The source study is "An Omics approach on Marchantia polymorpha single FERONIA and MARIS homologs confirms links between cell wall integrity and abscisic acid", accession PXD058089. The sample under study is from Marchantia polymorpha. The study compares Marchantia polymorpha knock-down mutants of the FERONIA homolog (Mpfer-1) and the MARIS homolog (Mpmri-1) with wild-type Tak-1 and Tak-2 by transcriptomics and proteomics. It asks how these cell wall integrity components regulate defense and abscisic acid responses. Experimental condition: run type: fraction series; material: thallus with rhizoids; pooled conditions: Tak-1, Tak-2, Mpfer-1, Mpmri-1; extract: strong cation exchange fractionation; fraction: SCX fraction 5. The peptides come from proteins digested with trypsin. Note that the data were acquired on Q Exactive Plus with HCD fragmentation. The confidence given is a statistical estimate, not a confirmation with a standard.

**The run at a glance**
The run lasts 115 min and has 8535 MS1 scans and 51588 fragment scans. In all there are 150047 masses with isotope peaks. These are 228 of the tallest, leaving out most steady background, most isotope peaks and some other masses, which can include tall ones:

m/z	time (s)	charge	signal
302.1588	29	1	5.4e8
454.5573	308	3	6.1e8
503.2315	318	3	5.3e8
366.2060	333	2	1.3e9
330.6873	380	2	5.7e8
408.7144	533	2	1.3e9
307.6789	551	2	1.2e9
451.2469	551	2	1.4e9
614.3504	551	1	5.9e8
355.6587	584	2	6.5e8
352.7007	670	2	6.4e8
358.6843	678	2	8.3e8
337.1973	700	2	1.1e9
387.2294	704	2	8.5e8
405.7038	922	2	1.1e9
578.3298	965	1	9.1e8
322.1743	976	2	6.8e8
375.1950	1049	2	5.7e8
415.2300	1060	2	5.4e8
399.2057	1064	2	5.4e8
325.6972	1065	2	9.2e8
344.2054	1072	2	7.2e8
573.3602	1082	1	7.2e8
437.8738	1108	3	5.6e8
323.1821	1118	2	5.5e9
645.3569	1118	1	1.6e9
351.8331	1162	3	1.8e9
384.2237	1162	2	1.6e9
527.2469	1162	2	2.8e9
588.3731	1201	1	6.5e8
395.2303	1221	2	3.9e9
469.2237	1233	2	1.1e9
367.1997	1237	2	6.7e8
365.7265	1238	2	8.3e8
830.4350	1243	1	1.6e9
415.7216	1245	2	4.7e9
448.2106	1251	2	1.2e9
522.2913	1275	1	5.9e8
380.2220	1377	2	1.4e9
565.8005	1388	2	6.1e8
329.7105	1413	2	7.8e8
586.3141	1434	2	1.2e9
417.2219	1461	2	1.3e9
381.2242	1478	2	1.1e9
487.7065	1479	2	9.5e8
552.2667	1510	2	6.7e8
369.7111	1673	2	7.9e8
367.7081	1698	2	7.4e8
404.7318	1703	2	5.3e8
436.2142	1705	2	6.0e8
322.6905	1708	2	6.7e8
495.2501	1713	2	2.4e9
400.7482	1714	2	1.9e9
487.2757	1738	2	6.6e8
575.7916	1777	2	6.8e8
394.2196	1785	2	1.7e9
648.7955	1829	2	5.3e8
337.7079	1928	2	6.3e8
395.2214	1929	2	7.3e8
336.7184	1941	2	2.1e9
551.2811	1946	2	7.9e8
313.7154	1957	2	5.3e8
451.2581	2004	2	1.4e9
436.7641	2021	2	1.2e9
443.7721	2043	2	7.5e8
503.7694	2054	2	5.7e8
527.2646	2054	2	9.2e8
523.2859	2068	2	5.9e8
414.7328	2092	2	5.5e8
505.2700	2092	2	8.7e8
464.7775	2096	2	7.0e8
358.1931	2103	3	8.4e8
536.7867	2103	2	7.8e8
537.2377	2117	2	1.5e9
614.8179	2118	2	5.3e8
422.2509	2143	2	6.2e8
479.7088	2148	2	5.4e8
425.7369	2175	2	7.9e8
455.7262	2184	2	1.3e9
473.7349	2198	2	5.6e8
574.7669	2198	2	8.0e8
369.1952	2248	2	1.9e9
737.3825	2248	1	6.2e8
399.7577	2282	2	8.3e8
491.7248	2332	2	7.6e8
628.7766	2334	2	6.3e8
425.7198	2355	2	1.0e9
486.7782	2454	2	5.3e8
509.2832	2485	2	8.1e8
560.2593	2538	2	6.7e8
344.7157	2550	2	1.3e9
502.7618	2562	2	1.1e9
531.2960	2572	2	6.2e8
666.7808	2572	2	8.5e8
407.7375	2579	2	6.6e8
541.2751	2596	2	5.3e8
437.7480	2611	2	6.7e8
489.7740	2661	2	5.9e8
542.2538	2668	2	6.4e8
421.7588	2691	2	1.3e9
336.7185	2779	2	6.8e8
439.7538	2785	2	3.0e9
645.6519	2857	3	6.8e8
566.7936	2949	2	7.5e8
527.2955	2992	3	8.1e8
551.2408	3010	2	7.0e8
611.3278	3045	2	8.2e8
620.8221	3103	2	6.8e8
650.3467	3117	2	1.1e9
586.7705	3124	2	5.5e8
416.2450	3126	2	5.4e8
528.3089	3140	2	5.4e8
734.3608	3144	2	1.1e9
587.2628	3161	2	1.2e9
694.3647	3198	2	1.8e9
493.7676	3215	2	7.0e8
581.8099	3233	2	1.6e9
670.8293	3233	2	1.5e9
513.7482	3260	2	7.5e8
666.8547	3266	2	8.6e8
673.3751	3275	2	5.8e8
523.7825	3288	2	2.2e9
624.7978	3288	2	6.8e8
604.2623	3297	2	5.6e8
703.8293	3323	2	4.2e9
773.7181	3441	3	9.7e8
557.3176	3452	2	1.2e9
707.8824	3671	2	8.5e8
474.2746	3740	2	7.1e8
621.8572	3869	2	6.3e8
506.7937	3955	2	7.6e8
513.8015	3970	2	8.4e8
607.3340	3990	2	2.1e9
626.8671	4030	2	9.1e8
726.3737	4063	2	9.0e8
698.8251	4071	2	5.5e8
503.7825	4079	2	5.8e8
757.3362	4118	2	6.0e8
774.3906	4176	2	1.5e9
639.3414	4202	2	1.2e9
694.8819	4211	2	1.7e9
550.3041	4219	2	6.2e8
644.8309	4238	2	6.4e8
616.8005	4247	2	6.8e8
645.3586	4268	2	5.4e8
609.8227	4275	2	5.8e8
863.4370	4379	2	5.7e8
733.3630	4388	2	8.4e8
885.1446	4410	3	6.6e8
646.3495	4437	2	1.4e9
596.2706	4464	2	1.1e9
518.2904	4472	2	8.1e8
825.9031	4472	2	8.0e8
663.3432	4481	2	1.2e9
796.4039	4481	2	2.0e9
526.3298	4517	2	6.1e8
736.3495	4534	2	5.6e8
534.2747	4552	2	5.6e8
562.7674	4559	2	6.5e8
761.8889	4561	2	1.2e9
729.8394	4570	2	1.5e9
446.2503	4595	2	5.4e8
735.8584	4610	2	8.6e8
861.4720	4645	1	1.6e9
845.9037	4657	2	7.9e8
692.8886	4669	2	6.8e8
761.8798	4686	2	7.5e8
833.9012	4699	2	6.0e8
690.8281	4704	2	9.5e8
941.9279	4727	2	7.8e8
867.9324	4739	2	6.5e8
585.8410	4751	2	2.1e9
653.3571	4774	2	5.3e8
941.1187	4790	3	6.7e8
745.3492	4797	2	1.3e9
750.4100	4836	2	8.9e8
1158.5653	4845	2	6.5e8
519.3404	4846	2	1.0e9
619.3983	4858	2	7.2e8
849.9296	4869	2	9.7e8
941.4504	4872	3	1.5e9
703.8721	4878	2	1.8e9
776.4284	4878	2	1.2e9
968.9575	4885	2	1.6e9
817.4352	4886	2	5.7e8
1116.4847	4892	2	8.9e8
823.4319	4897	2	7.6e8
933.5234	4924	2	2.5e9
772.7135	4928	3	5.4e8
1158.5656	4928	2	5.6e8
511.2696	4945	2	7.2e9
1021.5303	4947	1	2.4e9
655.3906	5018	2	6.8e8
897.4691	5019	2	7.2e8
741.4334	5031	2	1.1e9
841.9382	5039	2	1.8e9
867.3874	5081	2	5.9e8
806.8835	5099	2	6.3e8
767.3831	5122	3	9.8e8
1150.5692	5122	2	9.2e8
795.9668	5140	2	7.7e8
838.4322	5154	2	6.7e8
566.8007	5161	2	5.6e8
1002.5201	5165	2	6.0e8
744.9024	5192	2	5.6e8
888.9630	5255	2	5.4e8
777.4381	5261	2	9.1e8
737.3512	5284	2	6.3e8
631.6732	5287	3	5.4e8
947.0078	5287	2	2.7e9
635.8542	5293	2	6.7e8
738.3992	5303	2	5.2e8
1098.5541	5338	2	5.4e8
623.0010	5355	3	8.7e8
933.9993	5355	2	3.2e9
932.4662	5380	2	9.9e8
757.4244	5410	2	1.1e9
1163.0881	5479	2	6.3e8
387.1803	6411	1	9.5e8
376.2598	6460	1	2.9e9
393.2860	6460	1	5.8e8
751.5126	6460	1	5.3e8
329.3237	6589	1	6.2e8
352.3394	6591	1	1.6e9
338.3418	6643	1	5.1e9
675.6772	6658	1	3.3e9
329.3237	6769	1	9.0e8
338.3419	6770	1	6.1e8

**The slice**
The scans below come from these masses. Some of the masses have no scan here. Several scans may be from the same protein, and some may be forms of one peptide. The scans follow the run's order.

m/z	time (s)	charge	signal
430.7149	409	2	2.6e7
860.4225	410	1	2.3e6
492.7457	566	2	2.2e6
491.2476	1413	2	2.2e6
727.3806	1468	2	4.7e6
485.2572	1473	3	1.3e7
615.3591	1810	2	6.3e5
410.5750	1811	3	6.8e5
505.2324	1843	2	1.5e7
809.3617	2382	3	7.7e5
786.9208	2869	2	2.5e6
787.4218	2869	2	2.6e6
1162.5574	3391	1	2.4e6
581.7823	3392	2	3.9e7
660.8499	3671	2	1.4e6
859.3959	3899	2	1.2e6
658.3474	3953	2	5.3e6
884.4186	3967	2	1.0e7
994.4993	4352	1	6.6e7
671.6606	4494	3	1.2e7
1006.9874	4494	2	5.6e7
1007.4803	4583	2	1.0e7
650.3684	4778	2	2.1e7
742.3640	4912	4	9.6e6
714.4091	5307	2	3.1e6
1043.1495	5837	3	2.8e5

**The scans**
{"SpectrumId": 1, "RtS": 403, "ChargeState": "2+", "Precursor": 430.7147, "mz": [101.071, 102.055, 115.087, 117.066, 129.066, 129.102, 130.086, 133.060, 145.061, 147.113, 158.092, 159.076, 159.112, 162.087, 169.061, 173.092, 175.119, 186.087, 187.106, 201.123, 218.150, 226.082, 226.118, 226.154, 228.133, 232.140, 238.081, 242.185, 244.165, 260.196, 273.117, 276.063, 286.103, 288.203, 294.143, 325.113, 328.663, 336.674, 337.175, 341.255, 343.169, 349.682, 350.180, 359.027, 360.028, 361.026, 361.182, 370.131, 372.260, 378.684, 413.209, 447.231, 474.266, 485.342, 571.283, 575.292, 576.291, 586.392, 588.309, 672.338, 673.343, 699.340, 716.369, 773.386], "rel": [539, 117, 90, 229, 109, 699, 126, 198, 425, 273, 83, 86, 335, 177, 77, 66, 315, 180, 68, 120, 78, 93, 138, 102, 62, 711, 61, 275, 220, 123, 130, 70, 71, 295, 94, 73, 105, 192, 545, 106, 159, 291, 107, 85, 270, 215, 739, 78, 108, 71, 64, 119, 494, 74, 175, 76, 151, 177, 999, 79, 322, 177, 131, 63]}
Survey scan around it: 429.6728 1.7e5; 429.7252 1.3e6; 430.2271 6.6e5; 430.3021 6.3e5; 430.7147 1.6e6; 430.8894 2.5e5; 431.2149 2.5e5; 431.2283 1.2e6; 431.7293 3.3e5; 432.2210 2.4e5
Identified fragments: 101.071 imm Q, 102.055 imm E, 117.066 a2, 145.061 b2, 158.092 y1-17, 175.119 y1, 186.087 internal GQ, 228.133 internal NL, 232.140 y2, 273.117 b3, 343.169 y3-18, 349.682 y6-18(2+), 361.182 y3, 370.131 b4-17, 378.684 y7-17(2+), 474.266 y4, 571.283 y5-17, 588.309 y5, 699.340 y6-17, 716.369 y6, 773.386 y7
Proposed peptide: SGQNLEGR
Estimated probability: 0.99
From: RRM domain-containing protein (AXG93_3040s1150, A0A176VZS7)

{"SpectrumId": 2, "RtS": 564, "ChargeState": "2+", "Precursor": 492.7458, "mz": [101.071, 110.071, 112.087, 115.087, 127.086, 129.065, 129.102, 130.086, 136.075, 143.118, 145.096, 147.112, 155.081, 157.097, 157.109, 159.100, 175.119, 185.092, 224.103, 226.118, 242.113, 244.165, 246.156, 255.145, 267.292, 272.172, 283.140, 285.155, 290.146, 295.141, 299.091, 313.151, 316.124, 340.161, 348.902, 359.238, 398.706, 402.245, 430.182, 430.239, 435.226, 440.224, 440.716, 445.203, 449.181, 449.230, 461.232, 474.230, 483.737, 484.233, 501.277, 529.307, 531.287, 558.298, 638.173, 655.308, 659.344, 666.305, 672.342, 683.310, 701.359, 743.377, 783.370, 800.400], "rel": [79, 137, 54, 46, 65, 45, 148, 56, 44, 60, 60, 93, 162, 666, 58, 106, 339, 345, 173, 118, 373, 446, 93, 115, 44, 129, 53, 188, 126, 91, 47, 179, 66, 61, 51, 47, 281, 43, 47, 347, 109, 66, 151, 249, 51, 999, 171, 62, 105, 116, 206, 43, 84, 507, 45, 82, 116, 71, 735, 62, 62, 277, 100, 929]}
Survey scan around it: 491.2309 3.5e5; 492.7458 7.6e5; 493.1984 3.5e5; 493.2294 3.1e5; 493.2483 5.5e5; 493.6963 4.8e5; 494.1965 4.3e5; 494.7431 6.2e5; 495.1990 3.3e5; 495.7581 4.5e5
Identified fragments: 101.071 internal GA-28, 112.087 imm R-17, 127.086 internal PG-28, 129.065 internal GA, 155.081 internal PG, 157.097 a2, 157.109 y1-18, 175.119 y1, 185.092 b2, 224.103 b3-18, 226.118 internal PGA, 242.113 b3, 255.145 y2-17, 272.172 y2, 285.155 a4, 295.141 b4-18, 313.151 b4, 340.161 internal PGAN, 430.239 y4, 440.224 y10-18(2+), 440.716 y10-17(2+), 449.230 y10(2+), 483.737 parent-18(2+), 484.233 parent-17(2+), 501.277 y5, 558.298 y6, 655.308 y7-17, 672.342 y7, 743.377 y8, 783.370 y9-17, 800.400 y9
Proposed peptide: SPGANGAGTPR
Estimated probability: 0.99
From: RRM domain-containing protein (AXG93_3040s1150, A0A176VZS7)

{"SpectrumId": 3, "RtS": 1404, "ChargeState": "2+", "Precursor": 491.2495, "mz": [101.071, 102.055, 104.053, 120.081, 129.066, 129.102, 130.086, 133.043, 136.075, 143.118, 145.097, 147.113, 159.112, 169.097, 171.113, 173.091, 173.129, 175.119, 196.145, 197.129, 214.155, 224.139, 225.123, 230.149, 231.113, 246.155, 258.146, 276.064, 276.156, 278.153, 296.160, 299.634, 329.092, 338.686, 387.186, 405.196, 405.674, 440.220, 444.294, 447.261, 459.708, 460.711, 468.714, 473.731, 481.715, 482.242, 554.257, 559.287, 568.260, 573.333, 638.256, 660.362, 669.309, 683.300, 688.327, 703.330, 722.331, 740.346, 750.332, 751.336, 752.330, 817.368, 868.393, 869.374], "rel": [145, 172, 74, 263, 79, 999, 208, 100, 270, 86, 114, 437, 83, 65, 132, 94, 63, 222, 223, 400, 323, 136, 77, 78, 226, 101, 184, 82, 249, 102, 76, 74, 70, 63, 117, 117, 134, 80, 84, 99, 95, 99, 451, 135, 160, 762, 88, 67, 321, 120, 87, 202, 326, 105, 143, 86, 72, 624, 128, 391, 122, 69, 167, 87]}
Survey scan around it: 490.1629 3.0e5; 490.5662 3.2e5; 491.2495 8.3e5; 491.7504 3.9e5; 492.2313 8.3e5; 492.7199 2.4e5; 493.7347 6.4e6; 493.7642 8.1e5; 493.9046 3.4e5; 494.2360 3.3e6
Identified fragments: 101.071 a1, 102.055 imm E, 129.102 y1-18, 130.086 y1-17, 136.075 imm Y, 145.097 internal AT-28, 147.113 y1, 173.091 internal AT, 214.155 a2, 224.139 b2-18, 225.123 b2-17, 258.146 y2-18, 276.156 y2, 296.160 b3-17, 387.186 y3-18, 405.196 y3, 482.242 parent-18(2+), 559.287 b5-18, 568.260 y4, 669.309 y5, 688.327 b6-18, 722.331 y6-18, 740.346 y6, 817.368 b7-18
Proposed peptide: QLATYEEK
Estimated probability: 0.99
From: Uncharacterized protein (Mp_1g22410, A0AAF6AT40)

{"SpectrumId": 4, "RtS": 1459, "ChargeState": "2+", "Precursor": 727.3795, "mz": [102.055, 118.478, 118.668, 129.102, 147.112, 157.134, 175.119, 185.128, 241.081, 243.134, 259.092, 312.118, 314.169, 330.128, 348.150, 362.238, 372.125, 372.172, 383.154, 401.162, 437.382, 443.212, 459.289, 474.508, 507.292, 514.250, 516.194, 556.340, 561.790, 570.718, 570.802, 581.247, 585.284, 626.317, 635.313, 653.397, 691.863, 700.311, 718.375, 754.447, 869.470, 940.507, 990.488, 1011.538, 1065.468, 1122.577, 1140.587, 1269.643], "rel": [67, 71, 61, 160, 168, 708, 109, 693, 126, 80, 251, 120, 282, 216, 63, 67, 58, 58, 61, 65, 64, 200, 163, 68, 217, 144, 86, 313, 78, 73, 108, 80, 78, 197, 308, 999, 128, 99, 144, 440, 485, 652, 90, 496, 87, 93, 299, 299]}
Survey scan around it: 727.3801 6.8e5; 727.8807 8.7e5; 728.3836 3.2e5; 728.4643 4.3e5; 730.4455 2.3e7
Identified fragments: 102.055 imm E, 129.102 y1-18, 147.112 y1, 157.134 a2, 185.128 b2, 241.081 internal EE-18, 243.134 internal LE, 259.092 internal EE, 312.118 internal EEA-18, 314.169 b3, 330.128 internal EEA, 362.238 y3, 372.172 internal LEE, 401.162 internal EEAA, 443.212 b4, 459.289 y4, 507.292 internal PPPSK, 514.250 b5, 556.340 y5, 561.790 y11-18(2+), 570.802 y11(2+), 585.284 b6, 626.317 y12-18(2+), 635.313 y12(2+), 653.397 y6, 691.863 y13(2+), 700.311 b7, 718.375 parent-18(2+), 754.447 y7, 869.470 y8, 940.507 y9, 1011.538 y10, 1122.577 y11-18, 1140.587 y11, 1269.643 y12
Proposed peptide: ALEEAADTPPPSKK
Estimated probability: 0.99
From: RRM domain-containing protein (AXG93_3040s1150, A0A176VZS7)

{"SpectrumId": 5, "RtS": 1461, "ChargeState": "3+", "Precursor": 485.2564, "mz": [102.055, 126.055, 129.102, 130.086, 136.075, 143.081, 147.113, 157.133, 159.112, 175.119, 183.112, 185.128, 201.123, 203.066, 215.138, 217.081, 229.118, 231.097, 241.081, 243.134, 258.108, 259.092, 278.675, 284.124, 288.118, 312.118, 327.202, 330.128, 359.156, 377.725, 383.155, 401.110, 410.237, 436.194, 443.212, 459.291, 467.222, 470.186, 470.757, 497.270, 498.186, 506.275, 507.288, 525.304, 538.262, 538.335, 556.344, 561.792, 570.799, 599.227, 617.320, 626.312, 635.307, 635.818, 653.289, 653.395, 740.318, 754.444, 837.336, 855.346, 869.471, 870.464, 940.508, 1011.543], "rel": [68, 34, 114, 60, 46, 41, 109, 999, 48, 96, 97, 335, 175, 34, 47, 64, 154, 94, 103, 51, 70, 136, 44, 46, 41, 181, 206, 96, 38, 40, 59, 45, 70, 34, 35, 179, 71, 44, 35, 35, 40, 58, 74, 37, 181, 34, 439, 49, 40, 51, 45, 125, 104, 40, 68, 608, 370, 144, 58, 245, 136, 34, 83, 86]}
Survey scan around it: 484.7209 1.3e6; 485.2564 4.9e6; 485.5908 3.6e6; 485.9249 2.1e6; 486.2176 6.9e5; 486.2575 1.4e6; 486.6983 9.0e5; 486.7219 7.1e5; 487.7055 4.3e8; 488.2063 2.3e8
Same neutral mass as scan 4, at another charge and at about the same time. The peaks in common include scan 4's y4, y5, y6, y7, y8, y9, y10 and y11(2+).
Identified fragments: 102.055 imm E, 129.102 y1-18, 130.086 y1-17, 143.081 internal AA, 147.113 y1, 157.133 a2, 185.128 b2, 215.138 internal LE-28, 217.081 internal DT, 231.097 internal EE-28, 241.081 internal EE-18, 243.134 internal LE, 258.108 internal AAD, 259.092 internal EE, 278.675 y5(2+), 288.118 internal ADT, 312.118 internal EEA-18, 327.202 y6(2+), 330.128 internal EEA, 359.156 internal AADT, 377.725 y7(2+), 410.237 internal PPSK, 443.212 b4, 459.291 y4, 470.757 y9(2+), 497.270 y10-18(2+), 506.275 y10(2+), 507.288 internal PPPSK, 538.335 y5-18, 556.344 y5, 561.792 y11-18(2+), 570.799 y11(2+), 626.312 y12-18(2+), 653.395 y6, 754.444 y7, 869.471 y8, 940.508 y9, 1011.543 y10
Proposed peptide: ALEEAADTPPPSKK
Estimated probability: 0.99
From: RRM domain-containing protein (AXG93_3040s1150, A0A176VZS7)

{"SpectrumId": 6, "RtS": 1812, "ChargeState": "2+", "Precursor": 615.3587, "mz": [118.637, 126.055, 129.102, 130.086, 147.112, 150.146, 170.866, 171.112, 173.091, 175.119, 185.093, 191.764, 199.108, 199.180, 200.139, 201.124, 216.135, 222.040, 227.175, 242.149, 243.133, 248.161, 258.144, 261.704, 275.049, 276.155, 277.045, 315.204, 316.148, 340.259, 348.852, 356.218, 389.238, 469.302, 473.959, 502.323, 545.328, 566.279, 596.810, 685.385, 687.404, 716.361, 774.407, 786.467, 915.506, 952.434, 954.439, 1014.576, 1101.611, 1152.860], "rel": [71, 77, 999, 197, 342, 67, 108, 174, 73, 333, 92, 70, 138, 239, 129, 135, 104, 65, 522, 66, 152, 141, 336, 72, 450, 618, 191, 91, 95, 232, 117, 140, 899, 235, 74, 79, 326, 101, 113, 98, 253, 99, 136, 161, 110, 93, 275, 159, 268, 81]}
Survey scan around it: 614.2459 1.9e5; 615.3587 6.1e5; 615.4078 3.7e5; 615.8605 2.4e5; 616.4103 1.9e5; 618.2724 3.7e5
Identified fragments: 129.102 y1-18, 130.086 y1-17, 147.112 y1, 199.108 b2-17, 216.135 b2, 242.149 internal VAA, 248.161 y2, 315.204 b3, 316.148 internal SVE, 545.328 y5, 685.385 b7, 687.404 y7, 786.467 y8, 915.506 y9, 1014.576 y10, 1101.611 y11
Proposed peptide: KSVEVAAPVTTK
Estimated probability: 0.99
From: RRM domain-containing protein (AXG93_3040s1150, A0A176VZS7)

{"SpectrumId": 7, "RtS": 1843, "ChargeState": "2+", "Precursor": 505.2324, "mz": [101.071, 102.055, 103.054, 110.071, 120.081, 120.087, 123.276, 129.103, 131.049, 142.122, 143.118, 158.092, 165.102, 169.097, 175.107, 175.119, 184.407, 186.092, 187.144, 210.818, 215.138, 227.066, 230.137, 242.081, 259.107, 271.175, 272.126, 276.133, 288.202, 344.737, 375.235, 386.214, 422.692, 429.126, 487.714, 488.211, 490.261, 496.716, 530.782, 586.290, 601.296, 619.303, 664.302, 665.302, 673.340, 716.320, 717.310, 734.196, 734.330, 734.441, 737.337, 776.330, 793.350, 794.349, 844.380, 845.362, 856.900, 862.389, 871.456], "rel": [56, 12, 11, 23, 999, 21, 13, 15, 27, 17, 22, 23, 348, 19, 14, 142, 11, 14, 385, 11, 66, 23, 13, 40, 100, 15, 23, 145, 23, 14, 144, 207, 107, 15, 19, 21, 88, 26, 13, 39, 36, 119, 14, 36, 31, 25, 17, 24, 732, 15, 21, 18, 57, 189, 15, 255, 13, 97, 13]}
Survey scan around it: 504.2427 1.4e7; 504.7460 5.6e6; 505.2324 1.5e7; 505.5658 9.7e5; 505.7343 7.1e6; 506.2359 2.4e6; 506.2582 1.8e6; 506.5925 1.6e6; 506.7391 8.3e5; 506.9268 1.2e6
Identified fragments: 101.071 imm Q, 102.055 imm E, 120.081 imm F, 158.092 y1-17, 175.119 y1, 259.107 b2-17, 271.175 y2-17, 276.133 b2, 288.202 y2, 375.235 y3, 422.692 y7-18(2+), 490.261 y4, 496.716 parent-17(2+), 601.296 y5-18, 619.303 y5, 716.320 y6-18, 717.310 y6-17, 734.330 y6, 844.380 y7-18, 845.362 y7-17, 862.389 y7
Proposed peptide: FQDEDSIR
Estimated probability: 0.99
From: RRM domain-containing protein (AXG93_3040s1150, A0A176VZS7)

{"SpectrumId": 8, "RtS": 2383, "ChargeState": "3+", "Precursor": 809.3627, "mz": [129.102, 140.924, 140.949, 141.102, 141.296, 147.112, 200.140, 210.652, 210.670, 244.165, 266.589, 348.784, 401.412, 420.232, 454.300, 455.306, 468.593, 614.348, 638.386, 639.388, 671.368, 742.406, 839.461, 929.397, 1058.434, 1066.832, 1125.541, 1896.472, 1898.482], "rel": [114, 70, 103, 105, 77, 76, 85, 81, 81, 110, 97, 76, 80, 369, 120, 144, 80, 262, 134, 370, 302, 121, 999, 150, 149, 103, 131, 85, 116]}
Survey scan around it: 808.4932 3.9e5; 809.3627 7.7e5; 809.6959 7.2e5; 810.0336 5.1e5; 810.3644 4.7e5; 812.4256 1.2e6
Identified fragments: 129.102 y1-18, 147.112 y1, 200.140 a2, 420.232 y9(2+), 614.348 y6, 671.368 y7, 742.406 y8, 839.461 y9, 929.397 b8, 1058.434 b9, 1125.541 y12
Proposed peptide: LNDDREADENENGDPAGPGIEAK
Estimated probability: 0.90
From: RNA polymerase I-specific transcription initiation factor RRN3 (AXG93_131s1350, A0A176W1R3)

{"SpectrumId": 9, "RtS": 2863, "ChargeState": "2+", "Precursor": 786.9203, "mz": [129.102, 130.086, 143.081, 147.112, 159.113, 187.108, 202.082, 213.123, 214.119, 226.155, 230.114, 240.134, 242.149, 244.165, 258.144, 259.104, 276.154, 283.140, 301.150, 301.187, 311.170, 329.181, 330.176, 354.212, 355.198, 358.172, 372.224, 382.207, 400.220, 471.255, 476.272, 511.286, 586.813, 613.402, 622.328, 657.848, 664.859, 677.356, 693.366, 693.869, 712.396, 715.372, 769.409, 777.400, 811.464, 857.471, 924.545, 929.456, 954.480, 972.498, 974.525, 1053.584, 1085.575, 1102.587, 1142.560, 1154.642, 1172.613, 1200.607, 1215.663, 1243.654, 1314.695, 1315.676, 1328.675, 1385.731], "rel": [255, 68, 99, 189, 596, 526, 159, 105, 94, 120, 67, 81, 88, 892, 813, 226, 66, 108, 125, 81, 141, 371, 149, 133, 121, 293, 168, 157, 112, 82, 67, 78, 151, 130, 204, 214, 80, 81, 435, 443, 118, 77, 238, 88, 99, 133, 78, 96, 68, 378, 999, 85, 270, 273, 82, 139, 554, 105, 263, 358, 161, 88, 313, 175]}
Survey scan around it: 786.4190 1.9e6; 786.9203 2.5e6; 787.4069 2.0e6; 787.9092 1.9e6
Identified fragments: 129.102 y1-18, 130.086 y1-17, 143.081 internal AA, 147.112 y1, 159.113 a2, 187.108 b2, 214.119 internal AAA, 226.155 y2-18, 230.114 internal AAS, 240.134 b3-18, 242.149 internal LQ, 244.165 y2, 258.144 b3, 301.150 internal AAAS, 301.187 a4, 311.170 b4-18, 329.181 b4, 354.212 y3-18, 355.198 y3-17, 372.224 y3, 382.207 b5-18, 400.220 b5, 586.813 y10(2+), 613.402 y5, 622.328 y11(2+), 657.848 y12(2+), 693.366 y13(2+), 693.869 y13(2+) iso1, 857.471 y7, 954.480 y8-18, 972.498 y8, 1085.575 y9, 1172.613 y10, 1200.607 b12, 1243.654 y11, 1314.695 y12, 1328.675 b13, 1385.731 y13
Proposed peptide: SVAAASLDEDKLQPK at M+1
Estimated probability: 0.90
From: UVR domain-containing protein (AXG93_1040s1440, A0A176VF56)
Likely interfering peptide: GSTSSTELVHVTVEK, charge 2, m/z 787.41; its peaks: 276.154 y2, 476.272 y4, 712.396 y6, 811.464 y7, 924.545 y8, 1154.642 y10

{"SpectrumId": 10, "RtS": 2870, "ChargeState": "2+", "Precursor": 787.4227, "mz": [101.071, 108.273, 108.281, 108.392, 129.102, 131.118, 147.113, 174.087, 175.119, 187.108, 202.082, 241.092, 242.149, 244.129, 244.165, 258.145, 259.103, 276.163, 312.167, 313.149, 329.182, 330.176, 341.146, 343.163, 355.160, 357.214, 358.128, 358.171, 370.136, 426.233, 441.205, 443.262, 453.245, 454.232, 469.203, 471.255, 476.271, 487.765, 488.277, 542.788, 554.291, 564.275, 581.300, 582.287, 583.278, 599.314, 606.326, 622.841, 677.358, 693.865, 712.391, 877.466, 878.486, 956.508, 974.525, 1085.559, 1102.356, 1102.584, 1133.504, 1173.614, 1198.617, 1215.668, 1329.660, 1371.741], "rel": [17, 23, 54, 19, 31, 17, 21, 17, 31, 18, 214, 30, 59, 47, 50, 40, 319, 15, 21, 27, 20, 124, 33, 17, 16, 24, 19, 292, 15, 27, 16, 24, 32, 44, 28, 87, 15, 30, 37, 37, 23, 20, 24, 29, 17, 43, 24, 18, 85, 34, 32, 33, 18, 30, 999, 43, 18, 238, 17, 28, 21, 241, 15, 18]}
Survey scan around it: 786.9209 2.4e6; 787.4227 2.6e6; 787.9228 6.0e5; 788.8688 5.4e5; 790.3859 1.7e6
Identified fragments: 101.071 imm Q, 174.087 a2, 175.119 y1, 202.082 b2, 241.092 b3-18, 242.149 internal LQ, 244.129 internal SGV, 259.103 b3, 276.163 y2, 330.176 a4, 341.146 b4-17, 357.214 internal SGVL, 358.171 b4, 426.233 internal QPTV, 443.262 a5, 453.245 b5-18, 454.232 b5-17, 471.255 b5, 487.765 y9(2+), 542.788 y10-18(2+), 581.300 b6-18, 582.287 b6-17, 599.314 b6, 606.326 y5, 677.358 y6, 877.466 y8, 956.508 y9-18, 974.525 y9, 1085.559 y10-17, 1102.584 y10, 1215.668 y11
Proposed peptide: NSGVLQPTVATQTTR at M+1
Estimated probability: 0.99
From: Protein KTI12 homolog (MARPO_0008s0061, A0A2R6XMD6)

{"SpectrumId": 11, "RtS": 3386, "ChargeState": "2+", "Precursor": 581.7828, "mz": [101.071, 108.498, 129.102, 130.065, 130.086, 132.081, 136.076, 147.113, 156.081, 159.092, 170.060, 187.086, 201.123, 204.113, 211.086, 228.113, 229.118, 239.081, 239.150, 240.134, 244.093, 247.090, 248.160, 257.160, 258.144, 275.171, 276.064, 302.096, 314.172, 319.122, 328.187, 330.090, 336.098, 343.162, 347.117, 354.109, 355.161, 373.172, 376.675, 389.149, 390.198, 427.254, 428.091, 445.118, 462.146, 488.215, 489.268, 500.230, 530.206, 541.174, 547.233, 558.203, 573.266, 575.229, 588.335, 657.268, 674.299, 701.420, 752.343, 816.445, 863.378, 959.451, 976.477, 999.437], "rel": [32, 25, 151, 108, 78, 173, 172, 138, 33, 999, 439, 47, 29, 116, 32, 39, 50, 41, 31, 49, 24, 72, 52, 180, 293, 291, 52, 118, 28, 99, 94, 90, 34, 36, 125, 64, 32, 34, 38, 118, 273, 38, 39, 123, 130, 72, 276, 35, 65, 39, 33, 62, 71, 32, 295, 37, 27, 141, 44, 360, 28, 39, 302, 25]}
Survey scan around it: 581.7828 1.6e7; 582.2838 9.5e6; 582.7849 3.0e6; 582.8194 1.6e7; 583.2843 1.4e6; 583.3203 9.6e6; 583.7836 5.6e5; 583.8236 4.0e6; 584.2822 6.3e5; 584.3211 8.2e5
Identified fragments: 101.071 imm Q, 129.102 y1-18, 130.086 y1-17, 147.113 y1, 159.092 imm W, 201.123 internal DI-28, 229.118 internal DI, 244.093 internal DQ, 257.160 y2-18, 258.144 y2-17, 275.171 y2, 276.064 internal C[Carbamidomethyl]D, 314.172 internal VVD, 319.122 a2, 328.187 internal DIV, 343.162 internal VDQ, 347.117 b2, 373.172 y3-17, 389.149 internal C[Carbamidomethyl]DI, 390.198 y3, 427.254 internal DIVV, 462.146 b3, 488.215 internal C[Carbamidomethyl]DIV, 489.268 y4, 547.233 a4, 573.266 parent-17(2+), 575.229 b4, 588.335 y5, 674.299 b5, 701.420 y6, 816.445 y7, 959.451 y8-17, 976.477 y8
Proposed peptide: WC[Carbamidomethyl]DIVVDQK
Estimated probability: 0.99
From: Uncharacterized protein (Mp_1g22410, A0AAF6AT40)

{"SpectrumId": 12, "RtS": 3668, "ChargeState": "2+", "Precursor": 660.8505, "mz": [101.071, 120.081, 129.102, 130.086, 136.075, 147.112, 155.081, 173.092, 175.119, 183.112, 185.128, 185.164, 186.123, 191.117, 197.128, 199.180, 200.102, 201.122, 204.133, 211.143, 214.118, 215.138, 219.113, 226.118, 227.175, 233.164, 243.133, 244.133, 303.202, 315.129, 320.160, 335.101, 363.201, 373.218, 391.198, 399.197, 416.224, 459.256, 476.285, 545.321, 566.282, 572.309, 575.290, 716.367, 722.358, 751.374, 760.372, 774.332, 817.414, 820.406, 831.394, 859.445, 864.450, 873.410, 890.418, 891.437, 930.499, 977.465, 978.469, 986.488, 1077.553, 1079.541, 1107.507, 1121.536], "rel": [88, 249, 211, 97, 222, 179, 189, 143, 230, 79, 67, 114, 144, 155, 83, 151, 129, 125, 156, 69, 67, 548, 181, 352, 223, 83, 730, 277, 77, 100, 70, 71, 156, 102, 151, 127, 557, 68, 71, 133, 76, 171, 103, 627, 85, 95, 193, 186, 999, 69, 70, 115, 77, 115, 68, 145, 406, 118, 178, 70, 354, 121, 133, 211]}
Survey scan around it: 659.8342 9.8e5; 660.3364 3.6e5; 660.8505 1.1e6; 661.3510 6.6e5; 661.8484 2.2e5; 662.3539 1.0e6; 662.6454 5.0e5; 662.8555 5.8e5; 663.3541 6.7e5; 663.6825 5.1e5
Identified fragments: 120.081 imm F, 155.081 b2-18, 173.092 b2, 175.119 y1, 191.117 internal AF-28, 197.128 internal VP, 215.138 internal LT, 219.113 internal AF, 226.118 b3-18, 320.160 internal TAF, 363.201 a4, 391.198 b4, 399.197 y4-17, 416.224 y4, 572.309 y6, 716.367 y8, 817.414 y9, 930.499 y10
Proposed peptide: ATAFLTGSGVPGSR
Estimated probability: 0.99
From: Protein KTI12 homolog (MARPO_0008s0061, A0A2R6XMD6)

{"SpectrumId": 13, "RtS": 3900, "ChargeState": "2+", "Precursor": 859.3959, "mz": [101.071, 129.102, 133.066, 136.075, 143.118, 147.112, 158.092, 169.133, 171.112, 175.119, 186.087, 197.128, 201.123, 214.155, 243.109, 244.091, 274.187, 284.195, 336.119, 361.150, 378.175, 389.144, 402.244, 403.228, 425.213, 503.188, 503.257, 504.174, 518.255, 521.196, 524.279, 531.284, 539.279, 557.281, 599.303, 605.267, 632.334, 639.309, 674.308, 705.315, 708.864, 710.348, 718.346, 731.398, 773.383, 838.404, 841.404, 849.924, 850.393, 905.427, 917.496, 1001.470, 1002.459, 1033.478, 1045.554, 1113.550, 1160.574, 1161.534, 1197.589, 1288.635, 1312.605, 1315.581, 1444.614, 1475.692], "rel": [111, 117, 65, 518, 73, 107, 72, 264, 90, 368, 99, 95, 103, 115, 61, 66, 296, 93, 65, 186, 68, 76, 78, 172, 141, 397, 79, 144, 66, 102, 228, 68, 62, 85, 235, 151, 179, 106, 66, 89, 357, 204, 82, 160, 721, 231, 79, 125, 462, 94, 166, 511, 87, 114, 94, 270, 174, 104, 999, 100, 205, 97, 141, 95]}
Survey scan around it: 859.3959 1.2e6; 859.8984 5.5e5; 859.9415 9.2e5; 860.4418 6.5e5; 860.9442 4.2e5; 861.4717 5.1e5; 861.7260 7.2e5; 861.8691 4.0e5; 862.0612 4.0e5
Identified fragments: 101.071 a1, 136.075 imm Y, 158.092 a2, 169.133 internal PV-28, 175.119 y1, 186.087 b2, 197.128 internal PV, 243.109 b3, 336.119 internal GYD, 389.144 b4-17, 425.213 y3, 503.188 b5-18, 504.174 b5-17, 521.196 b5, 524.279 y4, 599.303 y10(2+), 639.309 y5, 710.348 y6, 838.404 y7, 850.393 parent-18(2+), 1001.470 y8, 1197.589 y10, 1312.605 y11, 1475.692 y12
Proposed peptide: QGGYDPVYQADVSYR
Estimated probability: 0.99
From: H/ACA ribonucleoprotein complex non-core subunit NAF1 (AXG93_2255s1270, A0A176W7C2)
Likely interfering peptide: VAIM[Oxidation]QDQSVVTENLR, charge 2, m/z 859.94; its peaks: 171.112 b2, 284.195 b3, 402.244 y3, 531.284 y4, 632.334 y5

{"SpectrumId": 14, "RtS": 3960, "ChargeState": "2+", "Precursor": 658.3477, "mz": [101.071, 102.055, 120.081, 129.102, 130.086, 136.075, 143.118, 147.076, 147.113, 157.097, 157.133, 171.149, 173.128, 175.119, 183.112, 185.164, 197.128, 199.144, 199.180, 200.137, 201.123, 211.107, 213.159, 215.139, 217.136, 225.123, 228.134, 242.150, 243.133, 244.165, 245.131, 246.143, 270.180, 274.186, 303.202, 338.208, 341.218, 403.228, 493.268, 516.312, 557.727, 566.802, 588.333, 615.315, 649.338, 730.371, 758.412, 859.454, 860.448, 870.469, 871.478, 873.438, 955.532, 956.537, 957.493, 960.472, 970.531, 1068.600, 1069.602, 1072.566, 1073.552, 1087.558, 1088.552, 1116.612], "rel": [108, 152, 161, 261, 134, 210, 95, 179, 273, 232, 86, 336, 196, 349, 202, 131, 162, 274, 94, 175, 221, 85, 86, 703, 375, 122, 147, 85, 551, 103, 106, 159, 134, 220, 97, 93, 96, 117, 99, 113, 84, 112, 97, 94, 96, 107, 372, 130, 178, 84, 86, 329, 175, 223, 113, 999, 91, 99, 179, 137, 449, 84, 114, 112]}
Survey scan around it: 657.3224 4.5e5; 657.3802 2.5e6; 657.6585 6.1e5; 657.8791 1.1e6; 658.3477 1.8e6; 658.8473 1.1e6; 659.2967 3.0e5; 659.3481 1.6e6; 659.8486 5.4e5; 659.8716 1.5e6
Identified fragments: 101.071 imm Q, 102.055 a1, 175.119 y1, 215.139 a2, 225.123 b2-18, 243.133 b2, 274.186 y2, 338.208 b3-18, 403.228 y3, 516.312 y4, 649.338 parent-18(2+), 758.412 y6, 873.438 y7, 960.472 y8, 1073.552 y9
Proposed peptide: ELLSDNQLEVR
Estimated probability: 0.99
From: Proteasome activator subunit 4 (MARPO_0069s0005, A0A2R6WP86)

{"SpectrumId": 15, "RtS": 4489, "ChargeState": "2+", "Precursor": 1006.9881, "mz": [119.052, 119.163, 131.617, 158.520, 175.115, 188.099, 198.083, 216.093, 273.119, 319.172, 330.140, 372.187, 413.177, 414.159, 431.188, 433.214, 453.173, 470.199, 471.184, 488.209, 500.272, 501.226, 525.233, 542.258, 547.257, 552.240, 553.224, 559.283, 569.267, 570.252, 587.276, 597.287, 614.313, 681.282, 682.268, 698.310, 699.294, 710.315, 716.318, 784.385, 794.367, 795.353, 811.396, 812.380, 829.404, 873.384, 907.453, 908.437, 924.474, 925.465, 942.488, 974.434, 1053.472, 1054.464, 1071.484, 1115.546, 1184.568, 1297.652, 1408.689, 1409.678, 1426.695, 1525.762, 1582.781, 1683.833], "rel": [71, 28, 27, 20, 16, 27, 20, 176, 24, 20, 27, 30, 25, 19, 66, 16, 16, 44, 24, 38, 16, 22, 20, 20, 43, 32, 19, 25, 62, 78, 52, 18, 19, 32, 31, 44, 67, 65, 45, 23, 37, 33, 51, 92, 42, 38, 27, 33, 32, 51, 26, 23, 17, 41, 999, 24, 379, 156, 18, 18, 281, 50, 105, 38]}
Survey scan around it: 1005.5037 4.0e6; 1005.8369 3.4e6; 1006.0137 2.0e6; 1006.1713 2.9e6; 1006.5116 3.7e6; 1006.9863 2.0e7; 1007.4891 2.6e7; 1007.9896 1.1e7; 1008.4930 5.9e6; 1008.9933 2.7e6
Identified fragments: 273.119 internal NTG, 319.172 y3, 330.140 b3, 372.187 internal NTGV, 413.177 b4-18, 414.159 b4-17, 431.188 b4, 433.214 y4, 470.199 b5-18, 471.184 b5-17, 488.209 b5, 525.233 internal PTYY, 547.257 y5, 559.283 a6, 569.267 b6-18, 570.252 b6-17, 587.276 b6, 698.310 b7-18, 699.294 b7-17, 710.315 y6, 716.318 b7, 811.396 b8-18, 812.380 b8-17, 829.404 b8, 873.384 y7, 924.474 b9-18, 925.465 b9-17, 942.488 b9, 974.434 y8, 1053.472 y9-18, 1054.464 y9-17, 1071.484 y9, 1184.568 y10, 1297.652 y11, 1408.689 y12-18, 1409.678 y12-17, 1426.695 y12, 1525.762 y13, 1582.781 y14, 1683.833 y15
Proposed peptide: NTNTGVEILPTYYNNGSR
Estimated probability: 0.99
From: Uncharacterized protein (Mp_1g22410, A0AAF6AT40)

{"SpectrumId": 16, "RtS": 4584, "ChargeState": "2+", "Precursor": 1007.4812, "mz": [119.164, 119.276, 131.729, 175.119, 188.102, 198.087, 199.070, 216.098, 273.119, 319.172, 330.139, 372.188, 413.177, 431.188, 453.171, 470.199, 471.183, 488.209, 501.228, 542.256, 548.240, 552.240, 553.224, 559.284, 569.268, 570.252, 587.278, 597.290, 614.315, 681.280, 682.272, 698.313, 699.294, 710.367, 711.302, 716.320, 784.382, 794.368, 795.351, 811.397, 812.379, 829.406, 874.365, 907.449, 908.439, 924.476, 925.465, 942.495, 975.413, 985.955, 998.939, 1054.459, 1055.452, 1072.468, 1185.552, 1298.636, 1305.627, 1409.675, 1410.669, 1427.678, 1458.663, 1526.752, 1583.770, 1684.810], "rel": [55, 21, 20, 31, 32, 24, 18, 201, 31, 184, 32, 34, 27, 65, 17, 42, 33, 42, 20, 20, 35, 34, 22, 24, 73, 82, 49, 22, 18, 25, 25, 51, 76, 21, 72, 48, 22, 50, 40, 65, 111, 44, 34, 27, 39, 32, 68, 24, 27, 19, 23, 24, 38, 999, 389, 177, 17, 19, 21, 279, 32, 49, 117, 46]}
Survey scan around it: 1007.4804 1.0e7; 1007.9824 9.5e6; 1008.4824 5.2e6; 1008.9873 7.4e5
Against scan 15, the neutral mass is about 0.99 Da heavier. Shared peaks include that scan's b3, b4, b5, b6, b7, b8, b9 and y3. Shifted by that mass: that scan's y5 to 548.240, y6 to 711.302, y7 to 874.365, y8 to 975.413, y9 to 1072.468.
Identified fragments: 175.119 y1, 188.102 a2, 198.087 b2-18, 199.070 b2-17, 216.098 b2, 273.119 internal NTG, 319.172 y3, 330.139 b3, 372.188 internal NTGV, 413.177 b4-18, 431.188 b4, 470.199 b5-18, 471.183 b5-17, 488.209 b5, 548.240 y5, 559.284 a6, 569.268 b6-18, 570.252 b6-17, 587.278 b6, 698.313 b7-18, 699.294 b7-17, 711.302 y6, 716.320 b7, 811.397 b8-18, 812.379 b8-17, 829.406 b8, 874.365 y7, 924.476 b9-18, 925.465 b9-17, 942.495 b9, 975.413 y8, 1054.459 y9-18, 1072.468 y9, 1185.552 y10, 1298.636 y11, 1409.675 y12-18, 1410.669 y12-18 iso1, 1427.678 y12, 1526.752 y13, 1583.770 y14, 1684.810 y15
Proposed peptide: NTNTGVEILPTYYNN[Deamidated]GSR
Estimated probability: 0.95
From: Uncharacterized protein (Mp_1g22410, A0AAF6AT40)

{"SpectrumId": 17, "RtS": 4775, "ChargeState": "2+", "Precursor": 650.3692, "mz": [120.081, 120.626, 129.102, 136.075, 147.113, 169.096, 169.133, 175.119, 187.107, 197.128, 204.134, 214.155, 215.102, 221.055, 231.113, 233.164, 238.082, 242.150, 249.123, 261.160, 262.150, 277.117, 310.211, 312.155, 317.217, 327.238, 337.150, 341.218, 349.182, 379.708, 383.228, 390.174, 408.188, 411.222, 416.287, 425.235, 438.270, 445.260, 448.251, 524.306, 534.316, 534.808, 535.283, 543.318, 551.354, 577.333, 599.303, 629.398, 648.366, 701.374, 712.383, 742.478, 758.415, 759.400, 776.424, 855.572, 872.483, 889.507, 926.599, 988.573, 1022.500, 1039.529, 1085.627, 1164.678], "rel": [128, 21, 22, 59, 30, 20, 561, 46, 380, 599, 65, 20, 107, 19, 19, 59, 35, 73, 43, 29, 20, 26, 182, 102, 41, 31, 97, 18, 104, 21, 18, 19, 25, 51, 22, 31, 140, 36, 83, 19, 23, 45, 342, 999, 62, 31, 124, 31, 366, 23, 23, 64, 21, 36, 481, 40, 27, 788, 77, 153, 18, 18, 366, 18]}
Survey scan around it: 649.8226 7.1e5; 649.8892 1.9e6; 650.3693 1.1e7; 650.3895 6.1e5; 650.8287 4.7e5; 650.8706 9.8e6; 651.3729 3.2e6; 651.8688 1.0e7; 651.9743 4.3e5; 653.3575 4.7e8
Identified fragments: 169.133 internal VP-28, 175.119 y1, 187.107 a2, 197.128 internal VP, 214.155 internal LQ-28, 215.102 b2, 242.150 internal LQ, 262.150 y2, 310.211 internal PVL, 312.155 b3, 341.218 internal VLQ, 349.182 y3, 379.708 y7-18(2+), 383.228 a4, 411.222 b4, 438.270 internal PVLQ, 445.260 y8(2+), 448.251 y4, 524.306 b5, 534.316 y10-18(2+), 534.808 y10-17(2+), 535.283 y5, 543.318 y10(2+), 551.354 internal PVLQL, 648.366 y6, 758.415 y7-18, 759.400 y7-17, 776.424 y7, 872.483 y8-17, 889.507 y8, 988.573 y9, 1085.627 y10
Proposed peptide: DVPVLQLSVSSR
Estimated probability: 0.99
From: Extradiol ring-cleavage dioxygenase class III enzyme subunit B domain-containing protein (AXG93_4273s1240, A0A176VEQ1)

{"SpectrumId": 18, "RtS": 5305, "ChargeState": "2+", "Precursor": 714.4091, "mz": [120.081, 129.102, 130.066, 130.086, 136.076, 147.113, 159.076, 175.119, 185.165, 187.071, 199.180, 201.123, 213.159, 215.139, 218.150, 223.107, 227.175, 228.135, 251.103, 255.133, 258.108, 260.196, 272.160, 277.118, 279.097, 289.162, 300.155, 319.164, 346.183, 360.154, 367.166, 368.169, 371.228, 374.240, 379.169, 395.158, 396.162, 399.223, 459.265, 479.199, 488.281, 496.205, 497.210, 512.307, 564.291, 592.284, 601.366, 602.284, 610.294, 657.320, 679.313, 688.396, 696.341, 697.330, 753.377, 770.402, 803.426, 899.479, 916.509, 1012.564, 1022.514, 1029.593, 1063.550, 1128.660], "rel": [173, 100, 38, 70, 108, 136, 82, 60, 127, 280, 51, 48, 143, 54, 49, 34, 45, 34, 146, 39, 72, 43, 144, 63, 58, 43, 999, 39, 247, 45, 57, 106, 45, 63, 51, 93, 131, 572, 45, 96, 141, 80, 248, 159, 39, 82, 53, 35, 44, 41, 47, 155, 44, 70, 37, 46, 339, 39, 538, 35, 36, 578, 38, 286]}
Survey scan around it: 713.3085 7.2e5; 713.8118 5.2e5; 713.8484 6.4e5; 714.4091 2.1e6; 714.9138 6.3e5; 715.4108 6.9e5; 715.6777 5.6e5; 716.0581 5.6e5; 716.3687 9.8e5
Identified fragments: 129.102 y1-18, 130.086 y1-17, 147.113 y1, 159.076 a2, 185.165 internal IV-28, 187.071 b2, 199.180 internal II-28, 201.123 internal SL, 213.159 internal IV, 227.175 internal II, 228.135 internal LN, 260.196 y2, 272.160 a3, 300.155 b3, 371.228 a4, 374.240 y3, 399.223 b4, 488.281 y4, 512.307 b5, 601.366 y5, 688.396 y6, 803.426 y7, 899.479 y8-17, 916.509 y8, 1012.564 y9-17, 1029.593 y9, 1128.660 y10
Proposed peptide: DAIVIIDSLNNIK
Estimated probability: 0.99
From: Protein KTI12 homolog (MARPO_0008s0061, A0A2R6XMD6)

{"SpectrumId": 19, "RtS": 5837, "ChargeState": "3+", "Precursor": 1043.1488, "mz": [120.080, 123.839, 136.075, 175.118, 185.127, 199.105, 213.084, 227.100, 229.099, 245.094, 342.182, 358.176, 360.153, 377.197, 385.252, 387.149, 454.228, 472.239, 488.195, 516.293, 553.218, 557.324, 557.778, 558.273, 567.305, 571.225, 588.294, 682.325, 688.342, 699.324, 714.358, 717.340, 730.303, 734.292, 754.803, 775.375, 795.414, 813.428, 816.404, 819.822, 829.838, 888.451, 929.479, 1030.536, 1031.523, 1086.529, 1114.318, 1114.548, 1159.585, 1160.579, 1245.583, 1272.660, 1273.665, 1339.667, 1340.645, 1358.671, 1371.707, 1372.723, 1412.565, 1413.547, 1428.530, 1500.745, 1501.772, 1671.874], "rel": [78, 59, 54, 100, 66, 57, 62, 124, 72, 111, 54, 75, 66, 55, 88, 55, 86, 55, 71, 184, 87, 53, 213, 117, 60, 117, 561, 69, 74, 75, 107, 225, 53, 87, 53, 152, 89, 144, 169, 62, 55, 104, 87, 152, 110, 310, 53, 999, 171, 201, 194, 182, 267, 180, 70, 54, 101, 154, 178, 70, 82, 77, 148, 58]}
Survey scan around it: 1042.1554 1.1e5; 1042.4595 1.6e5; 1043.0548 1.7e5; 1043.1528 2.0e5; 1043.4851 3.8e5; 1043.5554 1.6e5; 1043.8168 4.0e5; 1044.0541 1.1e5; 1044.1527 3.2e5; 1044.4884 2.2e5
Identified fragments: 120.080 imm F, 136.075 imm Y, 175.118 y1, 342.182 internal LMP, 358.176 internal PM[Oxidation]L, 385.252 y3, 387.149 b4, 488.195 b5, 516.293 y4, 557.778 y10(2+), 571.225 b6-18, 688.342 y6, 734.292 b7-18, 775.375 y7, 819.822 b15-18(2+), 888.451 y8, 1114.548 y10, 1245.583 y11, 1340.645 y12-18, 1358.671 y12, 1412.565 b13
Proposed peptide: [Acetyl]-ATDGTTYFMSHASPM[Oxidation]LLMPEISGDMPLR
Estimated probability: 0.85
Lower-ranked matches: [Acetyl]-ATDGTTYFM[Oxidation]SHASPMLLMPEISGDMPLR [0.05]
The fragments leave the site open.
From: Extradiol ring-cleavage dioxygenase class III enzyme subunit B domain-containing protein (AXG93_4273s1240, A0A176VEQ1)
Likely interfering peptide: ALTEGLEVLETLVEPNTEK, charge 2, m/z 1043.05; its peaks: 185.127 b2, 377.197 y3, 472.239 b5, 588.294 y5, 714.358 b7, 717.340 y6, 813.428 b8, 816.404 y7, 1030.536 y9, 1272.660 y11

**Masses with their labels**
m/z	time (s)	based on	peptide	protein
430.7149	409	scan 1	SGQNLEGR	RRM domain-containing protein (A0A176VZS7)
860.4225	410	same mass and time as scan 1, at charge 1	SGQNLEGR	RRM domain-containing protein (A0A176VZS7)
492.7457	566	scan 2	SPGANGAGTPR	RRM domain-containing protein (A0A176VZS7)
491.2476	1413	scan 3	QLATYEEK	Uncharacterized protein (A0AAF6AT40)
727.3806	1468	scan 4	ALEEAADTPPPSKK	RRM domain-containing protein (A0A176VZS7)
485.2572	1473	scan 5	ALEEAADTPPPSKK	RRM domain-containing protein (A0A176VZS7)
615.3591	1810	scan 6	KSVEVAAPVTTK	RRM domain-containing protein (A0A176VZS7)
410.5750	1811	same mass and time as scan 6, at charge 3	KSVEVAAPVTTK	RRM domain-containing protein (A0A176VZS7)
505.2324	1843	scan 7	FQDEDSIR	RRM domain-containing protein (A0A176VZS7)
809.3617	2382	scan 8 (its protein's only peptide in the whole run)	LNDDREADENENGDPAGPGIEAK	RNA polymerase I-specific transcription initiation factor RRN3 (A0A176W1R3) (rests on one peptide)
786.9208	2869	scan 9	SVAAASLDEDKLQPK at M+1	UVR domain-containing protein (A0A176VF56)
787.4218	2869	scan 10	NSGVLQPTVATQTTR at M+1	Protein KTI12 homolog (A0A2R6XMD6)
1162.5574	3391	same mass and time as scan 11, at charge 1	WC[Carbamidomethyl]DIVVDQK	Uncharacterized protein (A0AAF6AT40)
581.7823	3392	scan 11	WC[Carbamidomethyl]DIVVDQK	Uncharacterized protein (A0AAF6AT40)
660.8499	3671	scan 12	ATAFLTGSGVPGSR	Protein KTI12 homolog (A0A2R6XMD6)
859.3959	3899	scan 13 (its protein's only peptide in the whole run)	QGGYDPVYQADVSYR	H/ACA ribonucleoprotein complex non-core subunit NAF1 (A0A176W7C2) (rests on one peptide)
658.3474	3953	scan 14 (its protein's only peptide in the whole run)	ELLSDNQLEVR	Proteasome activator subunit 4 (A0A2R6WP86) (rests on one peptide)
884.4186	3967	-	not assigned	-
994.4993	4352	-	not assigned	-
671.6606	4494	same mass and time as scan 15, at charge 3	NTNTGVEILPTYYNNGSR	Uncharacterized protein (A0AAF6AT40)
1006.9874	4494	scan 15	NTNTGVEILPTYYNNGSR	Uncharacterized protein (A0AAF6AT40)
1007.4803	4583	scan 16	NTNTGVEILPTYYNN[Deamidated]GSR	Uncharacterized protein (A0AAF6AT40)
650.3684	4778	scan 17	DVPVLQLSVSSR	Extradiol ring-cleavage dioxygenase class III enzyme subunit B domain-containing protein (A0A176VEQ1)
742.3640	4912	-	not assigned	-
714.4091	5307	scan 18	DAIVIIDSLNNIK	Protein KTI12 homolog (A0A2R6XMD6)
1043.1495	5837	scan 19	[Acetyl]-ATDGTTYFMSHASPM[Oxidation]LLMPEISGDMPLR (site uncertain)	Extradiol ring-cleavage dioxygenase class III enzyme subunit B domain-containing protein (A0A176VEQ1)

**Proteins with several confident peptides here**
- Scans 1, 2, 4, 5, 6 and 7: 5 peptides of RRM domain-containing protein (AXG93_3040s1150, A0A176VZS7). These scans cover residues 7-18, 29-42, 359-366, 392-402 and 417-424 of its 570 residues.
- Scans 3, 11, 15 and 16: 3 peptides of Uncharacterized protein (Mp_1g22410, A0AAF6AT40). These scans cover residues 74-100 and 107-114 of its 140 residues.
- Scans 10, 12 and 18: 3 peptides of Protein KTI12 homolog (MARPO_0008s0061, A0A2R6XMD6). These scans cover residues 73-85 and 174-202 of its 301 residues.
- Scans 17 and 19: 2 peptides of Extradiol ring-cleavage dioxygenase class III enzyme subunit B domain-containing protein (AXG93_4273s1240, A0A176VEQ1). These scans cover residues 2-29 and 131-142 of its 271 residues.